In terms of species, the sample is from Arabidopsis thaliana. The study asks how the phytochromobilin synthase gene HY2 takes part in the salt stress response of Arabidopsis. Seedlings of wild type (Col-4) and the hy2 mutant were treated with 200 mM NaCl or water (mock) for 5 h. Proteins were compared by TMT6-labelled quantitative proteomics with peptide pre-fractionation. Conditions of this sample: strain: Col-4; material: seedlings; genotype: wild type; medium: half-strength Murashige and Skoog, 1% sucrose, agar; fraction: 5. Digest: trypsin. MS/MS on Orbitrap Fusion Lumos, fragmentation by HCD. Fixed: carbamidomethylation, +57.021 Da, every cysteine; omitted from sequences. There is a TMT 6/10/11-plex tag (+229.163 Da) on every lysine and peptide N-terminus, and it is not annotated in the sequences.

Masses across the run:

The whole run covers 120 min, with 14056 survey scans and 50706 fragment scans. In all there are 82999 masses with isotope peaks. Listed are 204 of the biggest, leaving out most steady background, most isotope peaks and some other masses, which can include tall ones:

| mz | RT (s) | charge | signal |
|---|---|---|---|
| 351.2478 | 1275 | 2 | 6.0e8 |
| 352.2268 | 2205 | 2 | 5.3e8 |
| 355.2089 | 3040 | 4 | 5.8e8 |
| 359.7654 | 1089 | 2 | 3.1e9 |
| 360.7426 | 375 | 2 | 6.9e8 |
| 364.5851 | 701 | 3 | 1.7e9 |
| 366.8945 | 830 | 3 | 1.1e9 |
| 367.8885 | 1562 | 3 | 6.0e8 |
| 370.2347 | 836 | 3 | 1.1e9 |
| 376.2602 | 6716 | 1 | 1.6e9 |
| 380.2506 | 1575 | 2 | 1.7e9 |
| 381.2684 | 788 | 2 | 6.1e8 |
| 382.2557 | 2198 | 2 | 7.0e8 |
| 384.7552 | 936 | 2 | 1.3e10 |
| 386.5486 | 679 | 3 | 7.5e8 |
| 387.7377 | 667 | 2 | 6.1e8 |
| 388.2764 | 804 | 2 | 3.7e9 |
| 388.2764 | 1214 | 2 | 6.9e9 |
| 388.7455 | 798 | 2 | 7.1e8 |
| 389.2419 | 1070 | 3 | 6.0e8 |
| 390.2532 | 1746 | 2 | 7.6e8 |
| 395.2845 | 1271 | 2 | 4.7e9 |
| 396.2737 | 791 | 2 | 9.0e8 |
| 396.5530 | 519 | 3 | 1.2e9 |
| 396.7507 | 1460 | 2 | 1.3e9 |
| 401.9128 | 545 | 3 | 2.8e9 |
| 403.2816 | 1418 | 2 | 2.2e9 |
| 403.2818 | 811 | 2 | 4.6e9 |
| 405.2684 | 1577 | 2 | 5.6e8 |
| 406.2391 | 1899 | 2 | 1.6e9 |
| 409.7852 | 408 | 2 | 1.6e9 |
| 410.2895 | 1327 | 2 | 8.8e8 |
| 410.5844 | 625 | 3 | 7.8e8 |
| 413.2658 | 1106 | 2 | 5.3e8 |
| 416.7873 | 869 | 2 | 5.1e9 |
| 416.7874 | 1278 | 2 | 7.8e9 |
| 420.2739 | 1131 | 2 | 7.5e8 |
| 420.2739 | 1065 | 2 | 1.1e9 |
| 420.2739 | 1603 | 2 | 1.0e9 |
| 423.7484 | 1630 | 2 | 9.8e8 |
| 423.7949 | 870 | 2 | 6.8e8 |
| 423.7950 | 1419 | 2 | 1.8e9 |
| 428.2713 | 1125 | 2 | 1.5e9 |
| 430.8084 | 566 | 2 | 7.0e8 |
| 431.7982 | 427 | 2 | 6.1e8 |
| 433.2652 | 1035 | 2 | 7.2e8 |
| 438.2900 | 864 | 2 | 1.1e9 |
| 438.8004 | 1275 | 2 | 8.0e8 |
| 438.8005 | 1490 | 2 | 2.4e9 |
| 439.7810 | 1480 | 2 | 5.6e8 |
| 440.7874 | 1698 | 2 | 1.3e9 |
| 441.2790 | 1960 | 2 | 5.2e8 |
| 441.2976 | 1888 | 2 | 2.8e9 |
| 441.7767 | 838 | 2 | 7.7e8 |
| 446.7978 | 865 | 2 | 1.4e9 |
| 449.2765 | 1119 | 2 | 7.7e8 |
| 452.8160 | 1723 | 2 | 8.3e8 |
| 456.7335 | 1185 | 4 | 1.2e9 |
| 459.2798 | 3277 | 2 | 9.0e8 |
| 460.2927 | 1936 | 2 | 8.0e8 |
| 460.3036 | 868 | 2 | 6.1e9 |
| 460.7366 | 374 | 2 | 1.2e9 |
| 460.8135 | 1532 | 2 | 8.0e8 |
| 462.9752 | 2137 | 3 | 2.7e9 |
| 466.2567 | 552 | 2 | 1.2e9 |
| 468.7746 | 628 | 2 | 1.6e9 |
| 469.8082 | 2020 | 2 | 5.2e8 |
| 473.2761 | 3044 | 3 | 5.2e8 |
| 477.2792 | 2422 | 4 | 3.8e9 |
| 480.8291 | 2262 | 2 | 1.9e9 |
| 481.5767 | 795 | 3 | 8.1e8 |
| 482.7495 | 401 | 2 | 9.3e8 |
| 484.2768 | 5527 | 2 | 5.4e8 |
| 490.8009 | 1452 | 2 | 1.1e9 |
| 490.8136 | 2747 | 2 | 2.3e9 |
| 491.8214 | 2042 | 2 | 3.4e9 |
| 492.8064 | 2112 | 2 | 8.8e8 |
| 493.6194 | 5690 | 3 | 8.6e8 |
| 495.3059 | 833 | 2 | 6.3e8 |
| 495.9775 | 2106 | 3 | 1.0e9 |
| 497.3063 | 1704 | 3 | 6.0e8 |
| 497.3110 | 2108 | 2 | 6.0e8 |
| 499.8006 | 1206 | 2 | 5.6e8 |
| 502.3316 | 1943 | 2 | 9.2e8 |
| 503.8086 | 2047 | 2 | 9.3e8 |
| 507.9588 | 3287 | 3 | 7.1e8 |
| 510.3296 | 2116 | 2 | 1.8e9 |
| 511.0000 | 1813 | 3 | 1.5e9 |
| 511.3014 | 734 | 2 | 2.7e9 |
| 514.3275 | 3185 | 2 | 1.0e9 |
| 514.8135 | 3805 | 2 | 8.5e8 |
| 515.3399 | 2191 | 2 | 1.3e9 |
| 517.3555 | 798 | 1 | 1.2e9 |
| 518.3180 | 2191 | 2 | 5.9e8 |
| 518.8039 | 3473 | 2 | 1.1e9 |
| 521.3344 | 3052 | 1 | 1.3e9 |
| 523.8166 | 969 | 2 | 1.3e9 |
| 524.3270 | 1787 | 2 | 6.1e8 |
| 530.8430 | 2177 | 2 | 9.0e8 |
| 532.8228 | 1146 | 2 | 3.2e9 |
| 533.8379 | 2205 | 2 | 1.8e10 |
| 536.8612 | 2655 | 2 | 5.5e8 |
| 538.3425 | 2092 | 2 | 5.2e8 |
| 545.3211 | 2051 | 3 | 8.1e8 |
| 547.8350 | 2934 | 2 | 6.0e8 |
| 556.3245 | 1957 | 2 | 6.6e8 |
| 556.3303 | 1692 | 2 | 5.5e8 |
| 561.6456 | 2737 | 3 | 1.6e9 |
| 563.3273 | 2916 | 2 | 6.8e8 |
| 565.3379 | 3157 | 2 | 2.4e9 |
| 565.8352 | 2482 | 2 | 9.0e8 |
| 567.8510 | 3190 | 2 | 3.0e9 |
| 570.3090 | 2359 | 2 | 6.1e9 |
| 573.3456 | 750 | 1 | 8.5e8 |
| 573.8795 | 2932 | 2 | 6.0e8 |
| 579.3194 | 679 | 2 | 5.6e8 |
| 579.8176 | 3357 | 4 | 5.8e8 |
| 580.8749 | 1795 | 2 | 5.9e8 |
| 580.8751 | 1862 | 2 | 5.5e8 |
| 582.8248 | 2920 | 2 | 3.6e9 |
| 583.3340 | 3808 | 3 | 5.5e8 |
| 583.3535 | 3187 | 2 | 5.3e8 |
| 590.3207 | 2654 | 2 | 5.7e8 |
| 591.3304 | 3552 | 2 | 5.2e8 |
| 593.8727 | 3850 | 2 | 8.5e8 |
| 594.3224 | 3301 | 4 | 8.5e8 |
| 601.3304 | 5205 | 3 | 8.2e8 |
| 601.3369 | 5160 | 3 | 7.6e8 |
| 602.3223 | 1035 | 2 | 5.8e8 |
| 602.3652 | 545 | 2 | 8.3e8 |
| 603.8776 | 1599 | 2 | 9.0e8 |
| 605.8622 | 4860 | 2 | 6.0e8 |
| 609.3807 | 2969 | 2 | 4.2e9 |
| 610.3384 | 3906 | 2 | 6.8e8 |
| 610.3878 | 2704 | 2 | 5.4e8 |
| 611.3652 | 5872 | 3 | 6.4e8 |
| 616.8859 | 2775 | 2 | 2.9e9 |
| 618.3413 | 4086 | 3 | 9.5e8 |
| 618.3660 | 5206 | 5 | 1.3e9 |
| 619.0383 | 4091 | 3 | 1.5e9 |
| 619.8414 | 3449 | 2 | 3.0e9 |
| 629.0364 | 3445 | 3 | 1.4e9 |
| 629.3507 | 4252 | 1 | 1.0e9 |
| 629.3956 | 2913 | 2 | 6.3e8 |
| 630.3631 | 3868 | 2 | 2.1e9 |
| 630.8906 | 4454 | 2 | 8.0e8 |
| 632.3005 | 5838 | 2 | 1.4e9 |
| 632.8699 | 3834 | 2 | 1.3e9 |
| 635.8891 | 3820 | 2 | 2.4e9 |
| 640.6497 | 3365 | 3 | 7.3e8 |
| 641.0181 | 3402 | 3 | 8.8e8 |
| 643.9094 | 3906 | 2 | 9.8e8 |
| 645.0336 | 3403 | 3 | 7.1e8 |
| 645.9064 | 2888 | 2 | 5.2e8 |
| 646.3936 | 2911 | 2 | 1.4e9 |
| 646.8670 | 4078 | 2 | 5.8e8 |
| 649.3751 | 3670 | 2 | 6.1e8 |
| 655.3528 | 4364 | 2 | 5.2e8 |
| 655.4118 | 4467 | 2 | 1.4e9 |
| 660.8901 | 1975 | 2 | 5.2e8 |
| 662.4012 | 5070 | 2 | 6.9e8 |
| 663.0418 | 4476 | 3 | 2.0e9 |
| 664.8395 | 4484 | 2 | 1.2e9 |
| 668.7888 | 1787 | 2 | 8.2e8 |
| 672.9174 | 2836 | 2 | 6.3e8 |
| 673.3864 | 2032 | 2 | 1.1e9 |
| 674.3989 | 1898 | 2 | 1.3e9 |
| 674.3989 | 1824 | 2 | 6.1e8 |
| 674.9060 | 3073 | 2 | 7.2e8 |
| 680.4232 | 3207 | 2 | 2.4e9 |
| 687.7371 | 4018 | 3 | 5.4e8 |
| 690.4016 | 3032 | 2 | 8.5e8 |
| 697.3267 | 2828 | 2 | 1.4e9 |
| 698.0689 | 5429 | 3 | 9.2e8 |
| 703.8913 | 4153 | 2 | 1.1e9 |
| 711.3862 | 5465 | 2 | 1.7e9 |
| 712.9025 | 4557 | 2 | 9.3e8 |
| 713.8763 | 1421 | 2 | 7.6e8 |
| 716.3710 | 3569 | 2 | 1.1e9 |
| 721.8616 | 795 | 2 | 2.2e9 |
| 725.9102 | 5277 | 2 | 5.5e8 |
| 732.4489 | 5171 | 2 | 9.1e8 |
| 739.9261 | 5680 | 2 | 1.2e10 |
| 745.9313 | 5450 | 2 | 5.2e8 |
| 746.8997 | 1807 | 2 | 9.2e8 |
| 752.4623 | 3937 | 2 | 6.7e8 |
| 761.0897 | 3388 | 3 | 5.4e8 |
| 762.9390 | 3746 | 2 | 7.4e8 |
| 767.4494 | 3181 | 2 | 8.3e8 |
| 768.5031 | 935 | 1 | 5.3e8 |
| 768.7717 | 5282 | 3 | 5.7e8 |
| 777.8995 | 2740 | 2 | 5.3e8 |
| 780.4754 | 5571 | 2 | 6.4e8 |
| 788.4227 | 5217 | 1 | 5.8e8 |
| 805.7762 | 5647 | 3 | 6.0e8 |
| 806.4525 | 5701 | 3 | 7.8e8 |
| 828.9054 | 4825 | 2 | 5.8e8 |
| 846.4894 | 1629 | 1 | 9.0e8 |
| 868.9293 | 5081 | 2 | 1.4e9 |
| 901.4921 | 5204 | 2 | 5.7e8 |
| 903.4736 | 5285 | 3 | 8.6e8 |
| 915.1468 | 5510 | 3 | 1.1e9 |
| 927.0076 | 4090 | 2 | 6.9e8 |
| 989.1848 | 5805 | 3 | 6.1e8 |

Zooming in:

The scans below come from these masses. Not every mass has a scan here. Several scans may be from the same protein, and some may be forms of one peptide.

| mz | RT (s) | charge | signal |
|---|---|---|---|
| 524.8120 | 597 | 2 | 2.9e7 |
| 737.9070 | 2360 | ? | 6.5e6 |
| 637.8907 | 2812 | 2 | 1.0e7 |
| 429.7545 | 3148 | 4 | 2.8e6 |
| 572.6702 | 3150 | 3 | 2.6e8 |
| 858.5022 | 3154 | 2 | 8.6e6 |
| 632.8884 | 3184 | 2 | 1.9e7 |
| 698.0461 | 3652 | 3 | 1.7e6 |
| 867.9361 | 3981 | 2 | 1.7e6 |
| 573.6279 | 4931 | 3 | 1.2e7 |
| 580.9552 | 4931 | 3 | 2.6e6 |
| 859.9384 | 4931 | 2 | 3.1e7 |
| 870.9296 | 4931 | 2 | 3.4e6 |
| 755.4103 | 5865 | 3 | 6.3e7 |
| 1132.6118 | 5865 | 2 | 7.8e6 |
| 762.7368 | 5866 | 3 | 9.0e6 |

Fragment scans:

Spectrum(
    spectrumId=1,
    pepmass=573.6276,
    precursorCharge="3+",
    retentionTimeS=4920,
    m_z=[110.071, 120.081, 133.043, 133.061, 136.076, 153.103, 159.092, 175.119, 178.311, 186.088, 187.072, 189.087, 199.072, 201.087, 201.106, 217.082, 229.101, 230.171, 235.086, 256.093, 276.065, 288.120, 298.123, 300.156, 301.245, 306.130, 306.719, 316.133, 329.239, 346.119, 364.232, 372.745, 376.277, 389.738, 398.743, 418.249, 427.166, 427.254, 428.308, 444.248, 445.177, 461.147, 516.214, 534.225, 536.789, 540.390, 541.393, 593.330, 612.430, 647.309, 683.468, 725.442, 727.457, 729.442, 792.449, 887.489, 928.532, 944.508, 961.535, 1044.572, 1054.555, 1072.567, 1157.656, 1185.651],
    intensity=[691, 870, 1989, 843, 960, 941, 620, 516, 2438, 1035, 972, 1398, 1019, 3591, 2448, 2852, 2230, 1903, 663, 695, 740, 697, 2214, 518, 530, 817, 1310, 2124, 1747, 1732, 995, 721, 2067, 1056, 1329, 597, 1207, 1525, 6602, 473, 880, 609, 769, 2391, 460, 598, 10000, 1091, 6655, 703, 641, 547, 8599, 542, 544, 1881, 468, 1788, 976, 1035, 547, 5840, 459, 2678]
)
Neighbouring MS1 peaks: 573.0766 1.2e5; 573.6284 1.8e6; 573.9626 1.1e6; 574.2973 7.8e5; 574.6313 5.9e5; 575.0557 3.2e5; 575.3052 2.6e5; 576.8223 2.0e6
What each peak is:
306.130 → y3 +SEA
534.225 → y5 +PM
647.309 → y6 +L
329.239 → b1 +V
428.308 → b2 +V
541.393 → b3 +I
612.430 → b4 +A
727.457 → b5 +D
887.489 → b6 +C
944.508 → b7 +G
1072.567 → b8 +Q
1185.651 → b9 +L
201.087 → y2-18
288.120 → y3-18
516.214 → y5-18
1054.555 → b8-18
301.245 → a1
1044.572 → a8
1157.656 → a9
186.088 → internal GQ
187.072 → internal AD
189.087 → internal SE-28
199.072 → internal SE-18
201.106 → internal PM-28
217.082 → internal SE
229.101 → internal PM
276.065 → internal DC
298.123 → internal PMS-18
300.156 → internal IAD
316.133 → internal PMS
346.119 → internal CGQ
445.177 → internal PMSE
461.147 → internal DCGQ
133.043 → immonium C(cam)
230.171 → tag ion
Candidate: VVIADCGQLPMSEA 99%
Source protein: Photosynthetic NDH subunit of lumenal location 5, chloroplastic (PNSL5, Q9ASS6)

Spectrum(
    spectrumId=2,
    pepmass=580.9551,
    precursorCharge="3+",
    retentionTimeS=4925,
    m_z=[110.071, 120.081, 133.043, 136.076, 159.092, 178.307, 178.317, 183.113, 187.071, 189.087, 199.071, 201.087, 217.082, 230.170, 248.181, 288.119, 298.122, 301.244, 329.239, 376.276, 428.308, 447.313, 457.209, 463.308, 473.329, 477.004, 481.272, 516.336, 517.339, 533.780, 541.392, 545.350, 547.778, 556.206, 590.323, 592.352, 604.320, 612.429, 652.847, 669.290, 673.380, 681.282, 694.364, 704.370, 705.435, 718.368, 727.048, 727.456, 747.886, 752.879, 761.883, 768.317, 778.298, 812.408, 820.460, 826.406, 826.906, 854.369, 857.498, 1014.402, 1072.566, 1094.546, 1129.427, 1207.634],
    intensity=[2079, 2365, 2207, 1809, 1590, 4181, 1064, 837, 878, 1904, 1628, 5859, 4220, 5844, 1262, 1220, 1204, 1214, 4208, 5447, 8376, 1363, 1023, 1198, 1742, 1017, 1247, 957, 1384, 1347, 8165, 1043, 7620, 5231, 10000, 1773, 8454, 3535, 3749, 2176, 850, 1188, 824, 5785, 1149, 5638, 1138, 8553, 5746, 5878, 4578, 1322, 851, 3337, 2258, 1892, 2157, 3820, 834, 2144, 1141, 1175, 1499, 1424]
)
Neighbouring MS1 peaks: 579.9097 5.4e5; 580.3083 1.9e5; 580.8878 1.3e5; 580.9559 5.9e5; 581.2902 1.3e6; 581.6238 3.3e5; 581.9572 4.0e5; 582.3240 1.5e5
What each peak is: none made
Candidate: no peptide assigned

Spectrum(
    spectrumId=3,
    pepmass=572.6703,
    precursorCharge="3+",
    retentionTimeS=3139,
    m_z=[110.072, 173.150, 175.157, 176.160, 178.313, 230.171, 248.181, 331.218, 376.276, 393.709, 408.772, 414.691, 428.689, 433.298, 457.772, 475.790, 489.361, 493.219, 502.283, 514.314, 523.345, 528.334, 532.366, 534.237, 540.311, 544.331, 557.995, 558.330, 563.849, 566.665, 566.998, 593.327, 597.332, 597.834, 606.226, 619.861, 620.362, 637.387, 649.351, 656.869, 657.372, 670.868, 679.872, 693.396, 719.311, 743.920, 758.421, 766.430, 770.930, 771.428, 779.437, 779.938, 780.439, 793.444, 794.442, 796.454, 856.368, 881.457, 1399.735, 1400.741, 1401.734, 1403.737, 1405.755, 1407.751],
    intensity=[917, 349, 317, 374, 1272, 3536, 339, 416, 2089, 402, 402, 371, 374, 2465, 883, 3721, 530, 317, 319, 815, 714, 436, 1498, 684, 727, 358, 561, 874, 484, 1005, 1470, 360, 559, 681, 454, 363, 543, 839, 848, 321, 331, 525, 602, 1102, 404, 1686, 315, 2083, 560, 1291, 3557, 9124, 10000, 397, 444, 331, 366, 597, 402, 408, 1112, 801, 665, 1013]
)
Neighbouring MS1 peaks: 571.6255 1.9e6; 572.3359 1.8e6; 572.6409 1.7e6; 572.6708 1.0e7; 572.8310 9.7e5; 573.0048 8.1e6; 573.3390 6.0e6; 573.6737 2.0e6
What each peak is:
376.276 → y1 +K
523.345 → y2 +F
637.387 → y3 +N
766.430 → y4 +E
881.457 → y5 +D
619.861 → y6^2+ +K
693.396 → y7^2+ +F
331.218 → b1 +T
475.790 → b4^2+ +FKD
540.311 → b5^2+ +E
597.332 → b6^2+ +N
670.868 → b7^2+ +F
620.362 → y3-17
566.665 → precursor-18^3+
566.998 → precursor-17^3+
230.171 → tag ion
597.834 → b6^2+ iso1
Candidate: TFKDENFK 99%
Source protein: Photosynthetic NDH subunit of lumenal location 5, chloroplastic (PNSL5, Q9ASS6)

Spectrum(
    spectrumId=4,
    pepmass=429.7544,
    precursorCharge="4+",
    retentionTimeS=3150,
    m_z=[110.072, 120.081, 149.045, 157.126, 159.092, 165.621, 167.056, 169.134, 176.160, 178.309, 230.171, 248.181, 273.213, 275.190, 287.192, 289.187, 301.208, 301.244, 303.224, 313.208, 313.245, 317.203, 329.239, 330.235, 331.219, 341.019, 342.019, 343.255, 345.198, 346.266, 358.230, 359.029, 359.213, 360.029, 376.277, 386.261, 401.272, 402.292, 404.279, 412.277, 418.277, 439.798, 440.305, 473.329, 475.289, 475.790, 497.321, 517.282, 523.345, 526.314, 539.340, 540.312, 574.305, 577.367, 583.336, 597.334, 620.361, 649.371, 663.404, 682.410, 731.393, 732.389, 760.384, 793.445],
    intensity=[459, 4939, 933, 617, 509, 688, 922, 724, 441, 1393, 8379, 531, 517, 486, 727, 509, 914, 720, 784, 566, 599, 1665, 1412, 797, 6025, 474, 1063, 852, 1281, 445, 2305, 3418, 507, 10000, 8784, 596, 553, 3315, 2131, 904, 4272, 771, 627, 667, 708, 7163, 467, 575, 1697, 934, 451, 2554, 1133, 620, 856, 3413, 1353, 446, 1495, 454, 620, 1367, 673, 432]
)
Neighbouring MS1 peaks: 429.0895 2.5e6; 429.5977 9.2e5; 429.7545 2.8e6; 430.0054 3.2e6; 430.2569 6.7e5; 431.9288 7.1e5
Same neutral mass as scan 3, at another charge and at about the same time. Shared peaks include scan 3's b1, b4^2+, b5^2+, b6^2+, y1 and y2.
What each peak is:
376.277 → y1 +K
523.345 → y2 +F
331.219 → b1 +T
418.277 → b3^2+ +FK
475.790 → b4^2+ +D
540.312 → b5^2+ +E
597.334 → b6^2+ +N
620.361 → y3-17
303.224 → a1
120.081 → immonium F
230.171 → tag ion
Candidate: TFKDENFK 99%
Source protein: Photosynthetic NDH subunit of lumenal location 5, chloroplastic (PNSL5, Q9ASS6)

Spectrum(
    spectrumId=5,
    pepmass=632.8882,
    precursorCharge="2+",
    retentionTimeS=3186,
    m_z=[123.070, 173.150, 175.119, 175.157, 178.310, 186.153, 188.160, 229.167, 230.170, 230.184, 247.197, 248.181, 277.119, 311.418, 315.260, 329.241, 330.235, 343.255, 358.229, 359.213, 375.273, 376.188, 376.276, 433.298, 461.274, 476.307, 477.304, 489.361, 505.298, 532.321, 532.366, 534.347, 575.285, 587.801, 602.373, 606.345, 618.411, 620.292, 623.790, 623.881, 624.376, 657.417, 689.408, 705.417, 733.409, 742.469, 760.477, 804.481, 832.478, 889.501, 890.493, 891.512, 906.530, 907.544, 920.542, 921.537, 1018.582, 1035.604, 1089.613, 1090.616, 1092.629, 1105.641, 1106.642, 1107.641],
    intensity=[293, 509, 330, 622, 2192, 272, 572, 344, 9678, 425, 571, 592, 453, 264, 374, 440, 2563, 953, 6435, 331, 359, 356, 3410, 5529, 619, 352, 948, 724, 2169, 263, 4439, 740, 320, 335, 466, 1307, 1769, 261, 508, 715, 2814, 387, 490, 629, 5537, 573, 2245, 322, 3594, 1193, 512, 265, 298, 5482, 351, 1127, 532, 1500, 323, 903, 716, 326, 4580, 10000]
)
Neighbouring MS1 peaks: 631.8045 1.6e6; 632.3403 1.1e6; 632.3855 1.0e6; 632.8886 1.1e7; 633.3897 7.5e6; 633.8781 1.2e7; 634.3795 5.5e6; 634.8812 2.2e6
What each peak is:
376.276 → y1 +K
433.298 → y2 +G
532.366 → y3 +V
760.477 → y5 +EV
907.544 → y6 +F
358.229 → b1 +Q
505.298 → b2 +F
733.409 → b4 +EV
832.478 → b5 +V
889.501 → b6 +G
742.469 → y5-18
330.235 → a1
477.304 → a2
606.345 → a3
705.417 → a4
804.481 → a5
623.881 → precursor-18^2+
624.376 → precursor-17^2+
277.119 → internal FE
376.188 → internal FEV
230.170 → tag ion
Candidate: QFEVVGK 45% or other 55%
Source protein: Cytidyltransferase-like domain-containing protein (At2g01220, A0A178VYM8), if the peptide is right

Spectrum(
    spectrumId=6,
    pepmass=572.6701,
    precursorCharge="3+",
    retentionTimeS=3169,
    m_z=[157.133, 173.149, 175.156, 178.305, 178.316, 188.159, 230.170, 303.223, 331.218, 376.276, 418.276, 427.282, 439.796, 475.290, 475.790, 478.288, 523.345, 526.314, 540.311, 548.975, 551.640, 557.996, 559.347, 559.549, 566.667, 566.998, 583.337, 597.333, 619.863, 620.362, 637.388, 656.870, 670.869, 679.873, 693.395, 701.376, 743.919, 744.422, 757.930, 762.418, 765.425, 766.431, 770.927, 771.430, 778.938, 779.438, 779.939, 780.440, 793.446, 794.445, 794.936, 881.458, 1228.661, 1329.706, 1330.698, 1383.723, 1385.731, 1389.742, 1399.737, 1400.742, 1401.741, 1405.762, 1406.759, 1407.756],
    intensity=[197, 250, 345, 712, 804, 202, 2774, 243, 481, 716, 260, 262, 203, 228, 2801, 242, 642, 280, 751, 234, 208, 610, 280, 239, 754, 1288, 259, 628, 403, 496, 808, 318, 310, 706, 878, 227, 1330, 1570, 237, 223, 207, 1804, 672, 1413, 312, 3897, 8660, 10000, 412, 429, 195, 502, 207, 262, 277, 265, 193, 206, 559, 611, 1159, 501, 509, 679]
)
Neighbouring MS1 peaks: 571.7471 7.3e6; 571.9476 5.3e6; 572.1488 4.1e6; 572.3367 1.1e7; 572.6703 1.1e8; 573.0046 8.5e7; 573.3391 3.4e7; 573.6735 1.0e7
The same neutral mass as scan 4, in a different charge state and at about the same time. Shared peaks include scan 4's b1, b3^2+, b4^2+, b5^2+, b6^2+, y1 and y2.
What each peak is:
376.276 → y1 +K
523.345 → y2 +F
637.388 → y3 +N
766.431 → y4 +E
881.458 → y5 +D
619.863 → y6^2+ +K
693.395 → y7^2+ +F
331.218 → b1 +T
478.288 → b2 +F
418.276 → b3^2+ +K
475.790 → b4^2+ +D
540.311 → b5^2+ +E
597.333 → b6^2+ +N
670.869 → b7^2+ +F
620.362 → y3-17
303.223 → a1
566.667 → precursor-18^3+
566.998 → precursor-17^3+
230.170 → tag ion
Candidate: TFKDENFK 99%
Source protein: Photosynthetic NDH subunit of lumenal location 5, chloroplastic (PNSL5, Q9ASS6)

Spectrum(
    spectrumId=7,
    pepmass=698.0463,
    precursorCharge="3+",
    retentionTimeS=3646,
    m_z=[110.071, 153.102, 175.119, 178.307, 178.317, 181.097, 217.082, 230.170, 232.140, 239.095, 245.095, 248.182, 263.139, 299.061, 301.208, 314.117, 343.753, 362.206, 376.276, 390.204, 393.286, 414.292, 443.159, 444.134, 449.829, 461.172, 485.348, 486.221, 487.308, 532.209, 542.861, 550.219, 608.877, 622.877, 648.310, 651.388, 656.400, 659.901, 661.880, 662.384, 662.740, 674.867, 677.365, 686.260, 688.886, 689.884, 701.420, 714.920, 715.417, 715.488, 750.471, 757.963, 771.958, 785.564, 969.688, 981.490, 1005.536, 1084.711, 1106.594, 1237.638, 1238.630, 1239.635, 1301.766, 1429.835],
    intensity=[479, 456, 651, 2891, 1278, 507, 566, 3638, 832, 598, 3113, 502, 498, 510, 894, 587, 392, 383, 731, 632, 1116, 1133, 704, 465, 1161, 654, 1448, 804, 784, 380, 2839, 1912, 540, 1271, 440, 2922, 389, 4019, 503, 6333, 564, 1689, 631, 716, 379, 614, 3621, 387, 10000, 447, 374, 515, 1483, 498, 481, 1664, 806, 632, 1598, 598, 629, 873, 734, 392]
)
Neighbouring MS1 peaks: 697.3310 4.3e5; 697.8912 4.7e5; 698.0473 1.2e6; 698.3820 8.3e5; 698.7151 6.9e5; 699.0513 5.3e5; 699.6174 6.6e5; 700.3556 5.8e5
What each peak is:
550.219 → y5
343.753 → b2^2+ +KV
785.564 → b3 +V
393.286 → b3^2+
449.829 → b4^2+ +I
969.688 → b5 +A
485.348 → b5^2+
1084.711 → b6 +D
542.861 → b6^2+
622.877 → b7^2+ +C
1301.766 → b8 +G
651.388 → b8^2+
1429.835 → b9 +Q
715.417 → b9^2+
771.958 → b10^2+ +L
486.221 → y5-64
532.209 → y5-18
461.172 → internal PM(+15.99)SE
230.170 → tag ion
Candidate: KVVIADCGQLPM(+15.99)SEA 99%
Source protein: Photosynthetic NDH subunit of lumenal location 5, chloroplastic (PNSL5, Q9ASS6)

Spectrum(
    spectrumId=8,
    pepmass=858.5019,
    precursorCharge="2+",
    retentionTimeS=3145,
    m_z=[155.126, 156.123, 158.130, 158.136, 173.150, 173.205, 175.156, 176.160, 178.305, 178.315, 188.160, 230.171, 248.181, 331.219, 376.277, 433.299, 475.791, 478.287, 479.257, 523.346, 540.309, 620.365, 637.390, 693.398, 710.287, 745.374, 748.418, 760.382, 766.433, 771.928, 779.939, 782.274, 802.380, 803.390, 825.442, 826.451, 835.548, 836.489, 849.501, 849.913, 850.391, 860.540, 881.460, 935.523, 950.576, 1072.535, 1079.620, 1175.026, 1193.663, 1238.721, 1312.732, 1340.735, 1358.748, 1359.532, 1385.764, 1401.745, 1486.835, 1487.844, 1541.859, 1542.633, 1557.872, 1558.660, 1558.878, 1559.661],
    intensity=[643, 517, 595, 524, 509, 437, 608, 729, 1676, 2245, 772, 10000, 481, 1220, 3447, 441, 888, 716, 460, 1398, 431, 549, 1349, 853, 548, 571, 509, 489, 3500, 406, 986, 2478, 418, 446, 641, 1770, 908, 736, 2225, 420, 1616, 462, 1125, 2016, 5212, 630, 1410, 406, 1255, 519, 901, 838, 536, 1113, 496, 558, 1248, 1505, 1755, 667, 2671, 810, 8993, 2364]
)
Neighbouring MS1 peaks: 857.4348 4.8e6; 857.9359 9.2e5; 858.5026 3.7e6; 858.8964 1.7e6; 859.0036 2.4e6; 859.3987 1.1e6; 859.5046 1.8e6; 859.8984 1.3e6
Same neutral mass as scan 3, at another charge and at about the same time. The peaks in common include that scan's b4^2+, b5^2+, y1, y2, y3, y4, y5 and y7^2+.
What each peak is:
376.277 → y1 +K
523.346 → y2 +F
637.390 → y3 +N
766.433 → y4 +E
881.460 → y5 +D
1238.721 → y6 +K
693.398 → y7^2+ +F
331.219 → b1 +T
478.287 → b2 +F
835.548 → b3 +K
950.576 → b4 +D
475.791 → b4^2+
1079.620 → b5 +E
540.309 → b5^2+
1193.663 → b6 +N
1340.735 → b7 +F
620.365 → y3-17
748.418 → y4-18
1312.732 → a7
849.501 → precursor-18^2+
230.171 → tag ion
Candidate: TFKDENFK 99%
Source protein: Photosynthetic NDH subunit of lumenal location 5, chloroplastic (PNSL5, Q9ASS6)

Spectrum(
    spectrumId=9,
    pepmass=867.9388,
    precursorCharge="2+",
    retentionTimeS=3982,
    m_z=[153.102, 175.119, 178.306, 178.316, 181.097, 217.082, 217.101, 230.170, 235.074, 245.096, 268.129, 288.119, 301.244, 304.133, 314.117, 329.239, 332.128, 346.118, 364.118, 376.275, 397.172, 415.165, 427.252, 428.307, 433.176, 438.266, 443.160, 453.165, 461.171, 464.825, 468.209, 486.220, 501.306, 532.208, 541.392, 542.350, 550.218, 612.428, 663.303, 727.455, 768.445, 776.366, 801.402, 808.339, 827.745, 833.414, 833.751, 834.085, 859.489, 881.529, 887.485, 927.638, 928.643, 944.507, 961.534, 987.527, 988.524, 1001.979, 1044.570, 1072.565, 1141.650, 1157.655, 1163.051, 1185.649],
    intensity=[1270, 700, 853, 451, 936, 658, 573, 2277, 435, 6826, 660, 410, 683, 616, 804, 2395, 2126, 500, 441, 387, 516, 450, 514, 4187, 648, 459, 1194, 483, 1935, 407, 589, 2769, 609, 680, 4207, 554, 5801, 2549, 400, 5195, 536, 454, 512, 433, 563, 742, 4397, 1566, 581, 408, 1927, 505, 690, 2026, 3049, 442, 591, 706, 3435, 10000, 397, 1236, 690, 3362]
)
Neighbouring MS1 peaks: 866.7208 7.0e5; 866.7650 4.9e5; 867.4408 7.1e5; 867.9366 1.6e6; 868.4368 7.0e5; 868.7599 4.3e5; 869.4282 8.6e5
Compared with scan 1, this peptide measures about 16.00 Da heavier. The peaks in common include that scan's b2, b3, b4, b5, b6, b7, b8 and b9. Moved by the same mass: scan 1's y5 to 550.218, y6 to 663.303.
What each peak is:
453.165 → y4
550.218 → y5 +P
663.303 → y6 +L
329.239 → b1 +V
428.307 → b2 +V
541.392 → b3 +I
612.428 → b4 +A
727.455 → b5 +D
887.485 → b6 +C
944.507 → b7 +G
1072.565 → b8 +Q
1185.649 → b9 +L
288.119 → y3-18
486.220 → y5-64
532.208 → y5-18
301.244 → a1
859.489 → a6
1044.570 → a8
1157.655 → a9
217.082 → internal SE
217.101 → internal PM(+15.99)-28
235.074 → internal M(+15.99)S
245.096 → internal PM(+15.99)
314.117 → internal PM(+15.99)S-18
332.128 → internal PM(+15.99)S
346.118 → internal CGQ
364.118 → internal M(+15.99)SE
461.171 → internal PM(+15.99)SE
230.170 → tag ion
Candidate: VVIADCGQLPM(+15.99)SEA 99%
Source protein: Photosynthetic NDH subunit of lumenal location 5, chloroplastic (PNSL5, Q9ASS6)

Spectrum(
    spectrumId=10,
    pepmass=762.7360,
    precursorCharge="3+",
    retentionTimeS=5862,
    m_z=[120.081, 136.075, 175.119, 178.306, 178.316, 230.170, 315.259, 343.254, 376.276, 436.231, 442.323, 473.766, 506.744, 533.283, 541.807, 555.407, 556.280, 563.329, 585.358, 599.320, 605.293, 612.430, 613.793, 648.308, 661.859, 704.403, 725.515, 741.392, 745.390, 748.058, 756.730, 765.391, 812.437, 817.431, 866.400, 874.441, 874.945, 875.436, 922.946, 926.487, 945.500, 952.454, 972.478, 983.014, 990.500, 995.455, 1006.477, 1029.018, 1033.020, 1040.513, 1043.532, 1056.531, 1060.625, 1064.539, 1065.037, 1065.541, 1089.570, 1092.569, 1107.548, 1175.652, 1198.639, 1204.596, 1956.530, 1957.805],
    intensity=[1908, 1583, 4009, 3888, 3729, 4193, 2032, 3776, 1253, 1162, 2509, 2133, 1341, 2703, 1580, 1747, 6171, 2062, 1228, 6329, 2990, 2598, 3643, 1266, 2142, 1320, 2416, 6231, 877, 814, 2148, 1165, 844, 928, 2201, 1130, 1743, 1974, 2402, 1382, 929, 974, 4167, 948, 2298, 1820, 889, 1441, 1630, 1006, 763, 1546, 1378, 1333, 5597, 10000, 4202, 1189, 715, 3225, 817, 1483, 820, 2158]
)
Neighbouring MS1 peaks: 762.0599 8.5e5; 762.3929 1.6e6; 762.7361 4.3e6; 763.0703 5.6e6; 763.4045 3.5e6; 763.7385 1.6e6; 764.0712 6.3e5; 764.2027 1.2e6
What each peak is:
175.119 → y1 +R
436.231 → y3 +NF
765.391 → y6 +TVE
990.500 → y8 +PQ
1089.570 → y9 +V
613.793 → y10^2+ +D(+21.98)
866.400 → y15^2+
922.946 → y16^2+ +I
972.478 → y17^2+ +V
343.254 → b1 +I
442.323 → b2 +V
555.407 → b3 +I
612.430 → b4 +G
725.515 → b5 +L
1060.625 → b8 +YGD
875.436 → y7-18
315.259 → a1
756.730 → precursor-18^3+
120.081 → immonium F
136.075 → immonium Y
230.170 → tag ion
Candidate: IVIGLYGDDVPQTVENFR and a sodium ion in place of a proton (+21.982 Da), position not fixed by the fragments 90%
Source protein: Photosynthetic NDH subunit of lumenal location 5, chloroplastic (PNSL5, Q9ASS6)

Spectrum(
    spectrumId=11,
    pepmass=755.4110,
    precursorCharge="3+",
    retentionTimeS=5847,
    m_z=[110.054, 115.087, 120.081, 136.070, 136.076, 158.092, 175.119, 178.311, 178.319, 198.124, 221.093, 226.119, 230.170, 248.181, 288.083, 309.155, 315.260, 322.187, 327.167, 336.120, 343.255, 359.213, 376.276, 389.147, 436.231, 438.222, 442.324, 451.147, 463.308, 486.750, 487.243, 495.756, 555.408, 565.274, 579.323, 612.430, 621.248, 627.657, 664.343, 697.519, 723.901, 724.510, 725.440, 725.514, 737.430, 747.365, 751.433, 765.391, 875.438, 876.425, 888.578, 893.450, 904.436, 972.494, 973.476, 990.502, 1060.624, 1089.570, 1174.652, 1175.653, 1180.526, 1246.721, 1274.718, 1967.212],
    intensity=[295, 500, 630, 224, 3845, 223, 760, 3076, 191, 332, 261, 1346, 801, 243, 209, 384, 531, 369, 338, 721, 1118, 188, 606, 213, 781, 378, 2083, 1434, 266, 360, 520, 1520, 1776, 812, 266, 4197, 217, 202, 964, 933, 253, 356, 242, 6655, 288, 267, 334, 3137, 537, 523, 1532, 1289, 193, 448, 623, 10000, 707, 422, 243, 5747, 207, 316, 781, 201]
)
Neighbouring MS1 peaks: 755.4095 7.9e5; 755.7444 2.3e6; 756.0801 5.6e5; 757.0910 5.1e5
Against scan 10, this peptide measures about 21.97 Da lighter. The peaks in common include scan 10's b4, b5, b8, y1, y3, y6, y8 and y9.
What each peak is:
175.119 → y1 +R
322.187 → y2 +F
436.231 → y3 +N
565.274 → y4 +E
664.343 → y5 +V
765.391 → y6 +T
893.450 → y7 +Q
990.502 → y8 +P
495.756 → y8^2+
1089.570 → y9 +V
343.255 → b1 +I
442.324 → b2 +V
555.408 → b3 +I
612.430 → b4 +G
725.514 → b5 +L
888.578 → b6 +Y
1060.624 → b8 +GD
1175.653 → b9 +D
1274.718 → b10 +V
158.092 → y1-17
875.438 → y7-18
876.425 → y7-17
438.222 → y7-18^2+
972.494 → y8-18
973.476 → y8-17
486.750 → y8-18^2+
487.243 → y8-17^2+
315.260 → a1
697.519 → a5
1246.721 → a10
198.124 → internal PQ-28
221.093 → internal YG
226.119 → internal PQ
288.083 → internal GDD
309.155 → internal PQT-18
327.167 → internal PQT
336.120 → internal YGD
451.147 → internal YGDD
120.081 → immonium F
136.076 → immonium Y
230.170 → tag ion
Candidate: IVIGLYGDDVPQTVENFR 99%
Source protein: Photosynthetic NDH subunit of lumenal location 5, chloroplastic (PNSL5, Q9ASS6)

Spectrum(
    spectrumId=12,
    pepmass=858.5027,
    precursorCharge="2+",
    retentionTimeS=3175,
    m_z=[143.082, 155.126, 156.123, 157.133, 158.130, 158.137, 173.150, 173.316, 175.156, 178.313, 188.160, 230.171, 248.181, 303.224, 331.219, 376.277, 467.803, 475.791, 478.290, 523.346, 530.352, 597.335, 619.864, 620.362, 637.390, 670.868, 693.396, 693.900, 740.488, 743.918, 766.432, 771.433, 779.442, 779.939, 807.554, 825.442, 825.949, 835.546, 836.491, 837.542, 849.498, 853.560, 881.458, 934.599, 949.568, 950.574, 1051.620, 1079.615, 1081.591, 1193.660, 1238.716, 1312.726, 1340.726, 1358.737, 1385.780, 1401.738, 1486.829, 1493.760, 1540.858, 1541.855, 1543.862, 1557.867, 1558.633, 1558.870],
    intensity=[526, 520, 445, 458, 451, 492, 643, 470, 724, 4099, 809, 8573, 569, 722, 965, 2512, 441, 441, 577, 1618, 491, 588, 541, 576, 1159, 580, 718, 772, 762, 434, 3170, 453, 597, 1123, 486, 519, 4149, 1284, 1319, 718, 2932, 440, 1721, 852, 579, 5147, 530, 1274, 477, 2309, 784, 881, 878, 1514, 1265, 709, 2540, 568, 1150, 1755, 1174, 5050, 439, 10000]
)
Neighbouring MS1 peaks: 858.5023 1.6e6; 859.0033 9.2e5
The same precursor as scan 8. Recurring here: scan 8's b7, y1, y2, y3, y4, y5, y6 and y7^2+.
What each peak is:
376.277 → y1 +K
523.346 → y2 +F
637.390 → y3 +N
766.432 → y4 +E
881.458 → y5 +D
1238.716 → y6 +K
619.864 → y6^2+
1385.780 → y7 +F
693.396 → y7^2+
331.219 → b1 +T
478.290 → b2 +F
835.546 → b3 +K
950.574 → b4 +D
475.791 → b4^2+
1079.615 → b5 +E
1193.660 → b6 +N
597.335 → b6^2+
1340.726 → b7 +F
670.868 → b7^2+
620.362 → y3-17
303.224 → a1
807.554 → a3
1051.620 → a5
1312.726 → a7
849.498 → precursor-18^2+
230.171 → tag ion
693.900 → y7^2+ iso1
Candidate: TFKDENFK 99%
Source protein: Photosynthetic NDH subunit of lumenal location 5, chloroplastic (PNSL5, Q9ASS6)

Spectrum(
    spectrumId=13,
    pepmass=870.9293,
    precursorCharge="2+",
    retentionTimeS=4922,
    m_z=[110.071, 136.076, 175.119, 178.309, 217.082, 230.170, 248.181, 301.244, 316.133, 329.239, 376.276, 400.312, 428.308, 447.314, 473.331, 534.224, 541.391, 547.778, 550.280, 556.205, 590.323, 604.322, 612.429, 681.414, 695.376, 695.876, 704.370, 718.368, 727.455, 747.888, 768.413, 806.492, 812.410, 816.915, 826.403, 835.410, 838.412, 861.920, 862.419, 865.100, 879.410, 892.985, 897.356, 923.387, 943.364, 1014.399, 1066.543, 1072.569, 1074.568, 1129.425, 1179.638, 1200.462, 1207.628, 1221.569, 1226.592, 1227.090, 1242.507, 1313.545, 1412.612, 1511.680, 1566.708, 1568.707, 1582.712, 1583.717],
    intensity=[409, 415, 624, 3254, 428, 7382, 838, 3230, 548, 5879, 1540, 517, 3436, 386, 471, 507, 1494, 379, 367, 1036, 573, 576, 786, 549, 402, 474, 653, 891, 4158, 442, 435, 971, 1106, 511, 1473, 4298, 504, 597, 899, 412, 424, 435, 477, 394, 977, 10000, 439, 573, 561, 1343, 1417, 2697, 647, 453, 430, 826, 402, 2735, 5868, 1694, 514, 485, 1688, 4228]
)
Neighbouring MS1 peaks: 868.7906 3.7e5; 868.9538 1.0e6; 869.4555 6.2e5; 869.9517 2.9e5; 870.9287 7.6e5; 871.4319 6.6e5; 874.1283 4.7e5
Against scan 1, this peptide measures about 21.98 Da heavier. Shared peaks include scan 1's b1, b2, b3, b4, b5 and b8. Shifted by that mass: that scan's y5 to 556.205.
What each peak is:
556.205 → y5
1014.399 → y9
1129.425 → y10 +D
1200.462 → y11 +A
1313.545 → y12 +I
1412.612 → y13 +V
329.239 → b1 +V
428.308 → b2 +V
541.391 → b3 +I
612.429 → b4 +A
727.455 → b5 +D
1072.569 → b8 +CGQ
301.244 → a1
400.312 → a2
861.920 → precursor-18^2+
862.419 → precursor-17^2+
316.133 → internal PMS
230.170 → tag ion
Candidate: VVIADCGQLPMSEA, carrying a sodium ion in place of a proton (+21.982 Da) at an undetermined site 90%
Source protein: Photosynthetic NDH subunit of lumenal location 5, chloroplastic (PNSL5, Q9ASS6)

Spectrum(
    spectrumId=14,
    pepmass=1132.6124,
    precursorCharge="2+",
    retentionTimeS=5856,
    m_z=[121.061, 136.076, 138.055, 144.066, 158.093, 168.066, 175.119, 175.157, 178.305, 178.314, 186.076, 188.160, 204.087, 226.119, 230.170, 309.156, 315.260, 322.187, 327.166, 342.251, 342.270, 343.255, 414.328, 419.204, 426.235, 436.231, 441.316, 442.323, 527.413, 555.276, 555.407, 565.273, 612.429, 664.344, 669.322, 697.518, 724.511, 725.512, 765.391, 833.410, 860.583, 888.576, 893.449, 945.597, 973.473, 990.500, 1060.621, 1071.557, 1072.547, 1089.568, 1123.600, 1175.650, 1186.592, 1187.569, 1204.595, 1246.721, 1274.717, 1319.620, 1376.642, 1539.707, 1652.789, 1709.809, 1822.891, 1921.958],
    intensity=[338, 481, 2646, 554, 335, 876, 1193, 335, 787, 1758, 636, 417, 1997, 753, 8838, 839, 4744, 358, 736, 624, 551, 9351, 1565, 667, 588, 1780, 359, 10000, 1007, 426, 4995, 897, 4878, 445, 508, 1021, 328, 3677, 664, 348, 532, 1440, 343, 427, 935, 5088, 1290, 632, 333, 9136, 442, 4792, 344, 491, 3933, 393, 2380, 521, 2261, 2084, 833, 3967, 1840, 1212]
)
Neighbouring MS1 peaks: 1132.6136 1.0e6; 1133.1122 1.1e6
Same neutral mass as scan 11, in a different charge state and at about the same time. Shared peaks include scan 11's y2, y3, y4, y5, y6, y7, y8 and y9.
What each peak is:
175.119 → y1 +R
322.187 → y2 +F
436.231 → y3 +N
565.273 → y4 +E
664.344 → y5 +V
765.391 → y6 +T
893.449 → y7 +Q
990.500 → y8 +P
1089.568 → y9 +V
1204.595 → y10 +D
1319.620 → y11 +D
1376.642 → y12 +G
1539.707 → y13 +Y
1652.789 → y14 +L
1709.809 → y15 +G
1822.891 → y16 +I
1921.958 → y17 +V
343.255 → b1 +I
442.323 → b2 +V
555.407 → b3 +I
612.429 → b4 +G
725.512 → b5 +L
888.576 → b6 +Y
945.597 → b7 +G
1060.621 → b8 +D
1175.650 → b9 +D
1274.717 → b10 +V
158.093 → y1-17
419.204 → y3-17
973.473 → y8-17
1071.557 → y9-18
1072.547 → y9-17
1186.592 → y10-18
1187.569 → y10-17
315.260 → a1
414.328 → a2
527.413 → a3
697.518 → a5
860.583 → a6
1246.721 → a10
1123.600 → precursor-18^2+
226.119 → internal PQ
309.156 → internal PQT-18
327.166 → internal PQT
426.235 → internal VPQT
555.276 → internal PQTVE
669.322 → internal PQTVEN
136.076 → immonium Y
230.170 → tag ion
Candidate: IVIGLYGDDVPQTVENFR 99%
Source protein: Photosynthetic NDH subunit of lumenal location 5, chloroplastic (PNSL5, Q9ASS6)

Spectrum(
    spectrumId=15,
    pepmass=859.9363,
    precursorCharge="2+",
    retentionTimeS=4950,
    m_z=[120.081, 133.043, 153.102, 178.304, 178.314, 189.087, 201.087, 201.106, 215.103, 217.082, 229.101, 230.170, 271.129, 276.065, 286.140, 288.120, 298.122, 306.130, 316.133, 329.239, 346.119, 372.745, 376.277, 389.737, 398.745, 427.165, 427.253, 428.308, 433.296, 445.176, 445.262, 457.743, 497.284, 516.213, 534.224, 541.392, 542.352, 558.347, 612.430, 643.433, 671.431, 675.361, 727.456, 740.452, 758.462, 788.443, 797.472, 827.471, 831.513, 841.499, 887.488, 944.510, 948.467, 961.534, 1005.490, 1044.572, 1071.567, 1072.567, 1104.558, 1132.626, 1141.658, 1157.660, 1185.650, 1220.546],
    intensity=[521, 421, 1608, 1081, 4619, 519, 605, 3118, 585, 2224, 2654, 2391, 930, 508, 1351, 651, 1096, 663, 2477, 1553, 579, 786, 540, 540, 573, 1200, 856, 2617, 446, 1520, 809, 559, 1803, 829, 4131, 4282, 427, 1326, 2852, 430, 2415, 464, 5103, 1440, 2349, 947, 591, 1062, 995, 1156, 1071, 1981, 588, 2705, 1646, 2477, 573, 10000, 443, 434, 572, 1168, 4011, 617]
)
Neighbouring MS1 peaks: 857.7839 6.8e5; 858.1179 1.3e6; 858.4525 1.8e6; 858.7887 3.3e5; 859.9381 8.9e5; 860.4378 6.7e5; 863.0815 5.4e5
The same neutral mass as scan 1, in a different charge state. Recurring here: that scan's b4, b5, b6, b7, b8, b9, y3 and y5.
What each peak is:
306.130 → y3 +SEA
534.224 → y5 +PM
329.239 → b1 +V
428.308 → b2 +V
541.392 → b3 +I
612.430 → b4 +A
727.456 → b5 +D
887.488 → b6 +C
944.510 → b7 +G
1072.567 → b8 +Q
1185.650 → b9 +L
201.087 → y2-18
288.120 → y3-18
516.213 → y5-18
1044.572 → a8
1157.660 → a9
298.122 → internal PMS-18
316.133 → internal PMS
346.119 → internal CGQ
445.176 → internal PMSE
133.043 → immonium C(cam)
230.170 → tag ion
Candidate: VVIADCGQLPMSEA 99%
Source protein: Photosynthetic NDH subunit of lumenal location 5, chloroplastic (PNSL5, Q9ASS6)

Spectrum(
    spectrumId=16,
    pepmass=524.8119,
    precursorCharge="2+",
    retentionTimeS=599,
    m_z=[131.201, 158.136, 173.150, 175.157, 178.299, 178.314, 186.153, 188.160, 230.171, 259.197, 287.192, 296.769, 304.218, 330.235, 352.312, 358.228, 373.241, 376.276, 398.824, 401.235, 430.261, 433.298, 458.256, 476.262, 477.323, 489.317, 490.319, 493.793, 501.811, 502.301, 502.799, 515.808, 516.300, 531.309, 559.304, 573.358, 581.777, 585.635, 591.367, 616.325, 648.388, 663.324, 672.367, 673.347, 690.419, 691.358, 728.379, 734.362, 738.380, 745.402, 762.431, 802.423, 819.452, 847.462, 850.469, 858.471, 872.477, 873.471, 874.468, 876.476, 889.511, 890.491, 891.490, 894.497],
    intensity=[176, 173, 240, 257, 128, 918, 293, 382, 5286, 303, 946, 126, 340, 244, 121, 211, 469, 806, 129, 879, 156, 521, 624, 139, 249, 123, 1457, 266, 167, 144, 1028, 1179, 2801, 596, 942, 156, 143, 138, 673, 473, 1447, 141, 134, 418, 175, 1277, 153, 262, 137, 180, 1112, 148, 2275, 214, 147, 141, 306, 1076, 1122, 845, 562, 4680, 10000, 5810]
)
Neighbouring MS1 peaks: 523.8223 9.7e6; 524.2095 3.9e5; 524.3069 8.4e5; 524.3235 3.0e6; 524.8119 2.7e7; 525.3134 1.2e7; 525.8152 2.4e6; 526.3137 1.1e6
What each peak is:
376.276 → y1 +K
433.298 → y2 +G
490.319 → y3 +G
591.367 → y4 +T
648.388 → y5 +G
762.431 → y6 +N
287.192 → b1 +G
401.235 → b2 +N
458.256 → b3 +G
559.304 → b4 +T
616.325 → b5 +G
673.347 → b6 +G
573.358 → y4-18
745.402 → y6-17
259.197 → a1
373.241 → a2
430.261 → a3
531.309 → a4
515.808 → precursor-18^2+
516.300 → precursor-17^2+
230.171 → tag ion
Candidate: GNGTGGK 99%
Source protein: Photosynthetic NDH subunit of lumenal location 5, chloroplastic (PNSL5, Q9ASS6)

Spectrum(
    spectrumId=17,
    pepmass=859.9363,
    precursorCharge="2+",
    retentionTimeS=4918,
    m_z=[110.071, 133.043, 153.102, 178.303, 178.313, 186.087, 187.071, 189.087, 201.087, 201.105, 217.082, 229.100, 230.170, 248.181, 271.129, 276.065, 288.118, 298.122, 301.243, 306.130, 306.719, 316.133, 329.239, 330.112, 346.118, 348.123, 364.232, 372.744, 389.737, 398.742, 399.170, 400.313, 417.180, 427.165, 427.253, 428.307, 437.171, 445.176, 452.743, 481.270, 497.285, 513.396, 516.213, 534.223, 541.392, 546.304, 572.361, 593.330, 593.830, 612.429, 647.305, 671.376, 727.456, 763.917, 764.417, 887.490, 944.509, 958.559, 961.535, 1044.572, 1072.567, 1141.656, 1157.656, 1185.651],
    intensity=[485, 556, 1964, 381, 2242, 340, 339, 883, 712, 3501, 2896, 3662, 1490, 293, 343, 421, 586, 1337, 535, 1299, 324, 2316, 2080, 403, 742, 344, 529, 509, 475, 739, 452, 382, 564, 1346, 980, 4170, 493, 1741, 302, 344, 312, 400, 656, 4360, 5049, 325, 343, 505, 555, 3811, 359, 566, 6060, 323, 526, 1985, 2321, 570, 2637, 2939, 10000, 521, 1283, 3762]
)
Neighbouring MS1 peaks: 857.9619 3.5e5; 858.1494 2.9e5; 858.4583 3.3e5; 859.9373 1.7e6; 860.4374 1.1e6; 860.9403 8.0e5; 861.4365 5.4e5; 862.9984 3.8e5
The same precursor as scan 15. Recurring here: scan 15's b4, b5, b6, b7, b8, b9, y3 and y5.
What each peak is:
306.130 → y3 +SEA
437.171 → y4 +M
534.223 → y5 +P
647.305 → y6 +L
329.239 → b1 +V
428.307 → b2 +V
541.392 → b3 +I
612.429 → b4 +A
727.456 → b5 +D
887.490 → b6 +C
944.509 → b7 +G
1072.567 → b8 +Q
1185.651 → b9 +L
201.087 → y2-18
288.118 → y3-18
516.213 → y5-18
301.243 → a1
400.313 → a2
513.396 → a3
1044.572 → a8
1157.656 → a9
186.087 → internal GQ
187.071 → internal AD
189.087 → internal SE-28
201.105 → internal PM-28
217.082 → internal SE
229.100 → internal PM
276.065 → internal DC
298.122 → internal PMS-18
316.133 → internal PMS
330.112 → internal MSE-18
346.118 → internal CGQ
348.123 → internal MSE
445.176 → internal PMSE
133.043 → immonium C(cam)
230.170 → tag ion
Candidate: VVIADCGQLPMSEA 99%
Source protein: Photosynthetic NDH subunit of lumenal location 5, chloroplastic (PNSL5, Q9ASS6)

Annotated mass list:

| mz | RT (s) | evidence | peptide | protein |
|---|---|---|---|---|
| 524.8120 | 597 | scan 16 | GNGTGGK | PNSL5 |
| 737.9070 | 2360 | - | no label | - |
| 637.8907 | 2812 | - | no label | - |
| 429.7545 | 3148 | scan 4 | TFKDENFK | PNSL5 |
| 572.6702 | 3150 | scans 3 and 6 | TFKDENFK | PNSL5 |
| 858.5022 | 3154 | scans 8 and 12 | TFKDENFK | PNSL5 |
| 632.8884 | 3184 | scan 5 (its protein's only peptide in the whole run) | QFEVVGK (only a guess) | Cytidyltransferase-like domain-containing protein (A0A178VYM8), if the peptide is right (rests on one peptide) |
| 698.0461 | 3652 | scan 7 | KVVIADCGQLPM(+15.99)SEA | PNSL5 |
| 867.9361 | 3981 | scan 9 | VVIADCGQLPM(+15.99)SEA | PNSL5 |
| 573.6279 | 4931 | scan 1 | VVIADCGQLPMSEA | PNSL5 |
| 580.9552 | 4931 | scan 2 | no label | - |
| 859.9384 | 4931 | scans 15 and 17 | VVIADCGQLPMSEA | PNSL5 |
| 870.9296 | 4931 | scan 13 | VVIADCGQLPMSEA with a sodium ion in place of a proton (+21.982 Da); the site is not settled | PNSL5 |
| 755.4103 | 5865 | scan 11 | IVIGLYGDDVPQTVENFR | PNSL5 |
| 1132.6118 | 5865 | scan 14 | IVIGLYGDDVPQTVENFR | PNSL5 |
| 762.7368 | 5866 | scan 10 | IVIGLYGDDVPQTVENFR + a sodium ion in place of a proton (+21.982 Da) (site open) | PNSL5 |

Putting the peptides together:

- Scans 1, 3, 4, 6, 7, 8, 9, 10, 11, 12, 13, 14, 15, 16 and 17: 5 peptides of Photosynthetic NDH subunit of lumenal location 5, chloroplastic (PNSL5, Q9ASS6). These scans cover residues 109-126, 159-165, 171-178 and 245-259 of its 259 residues.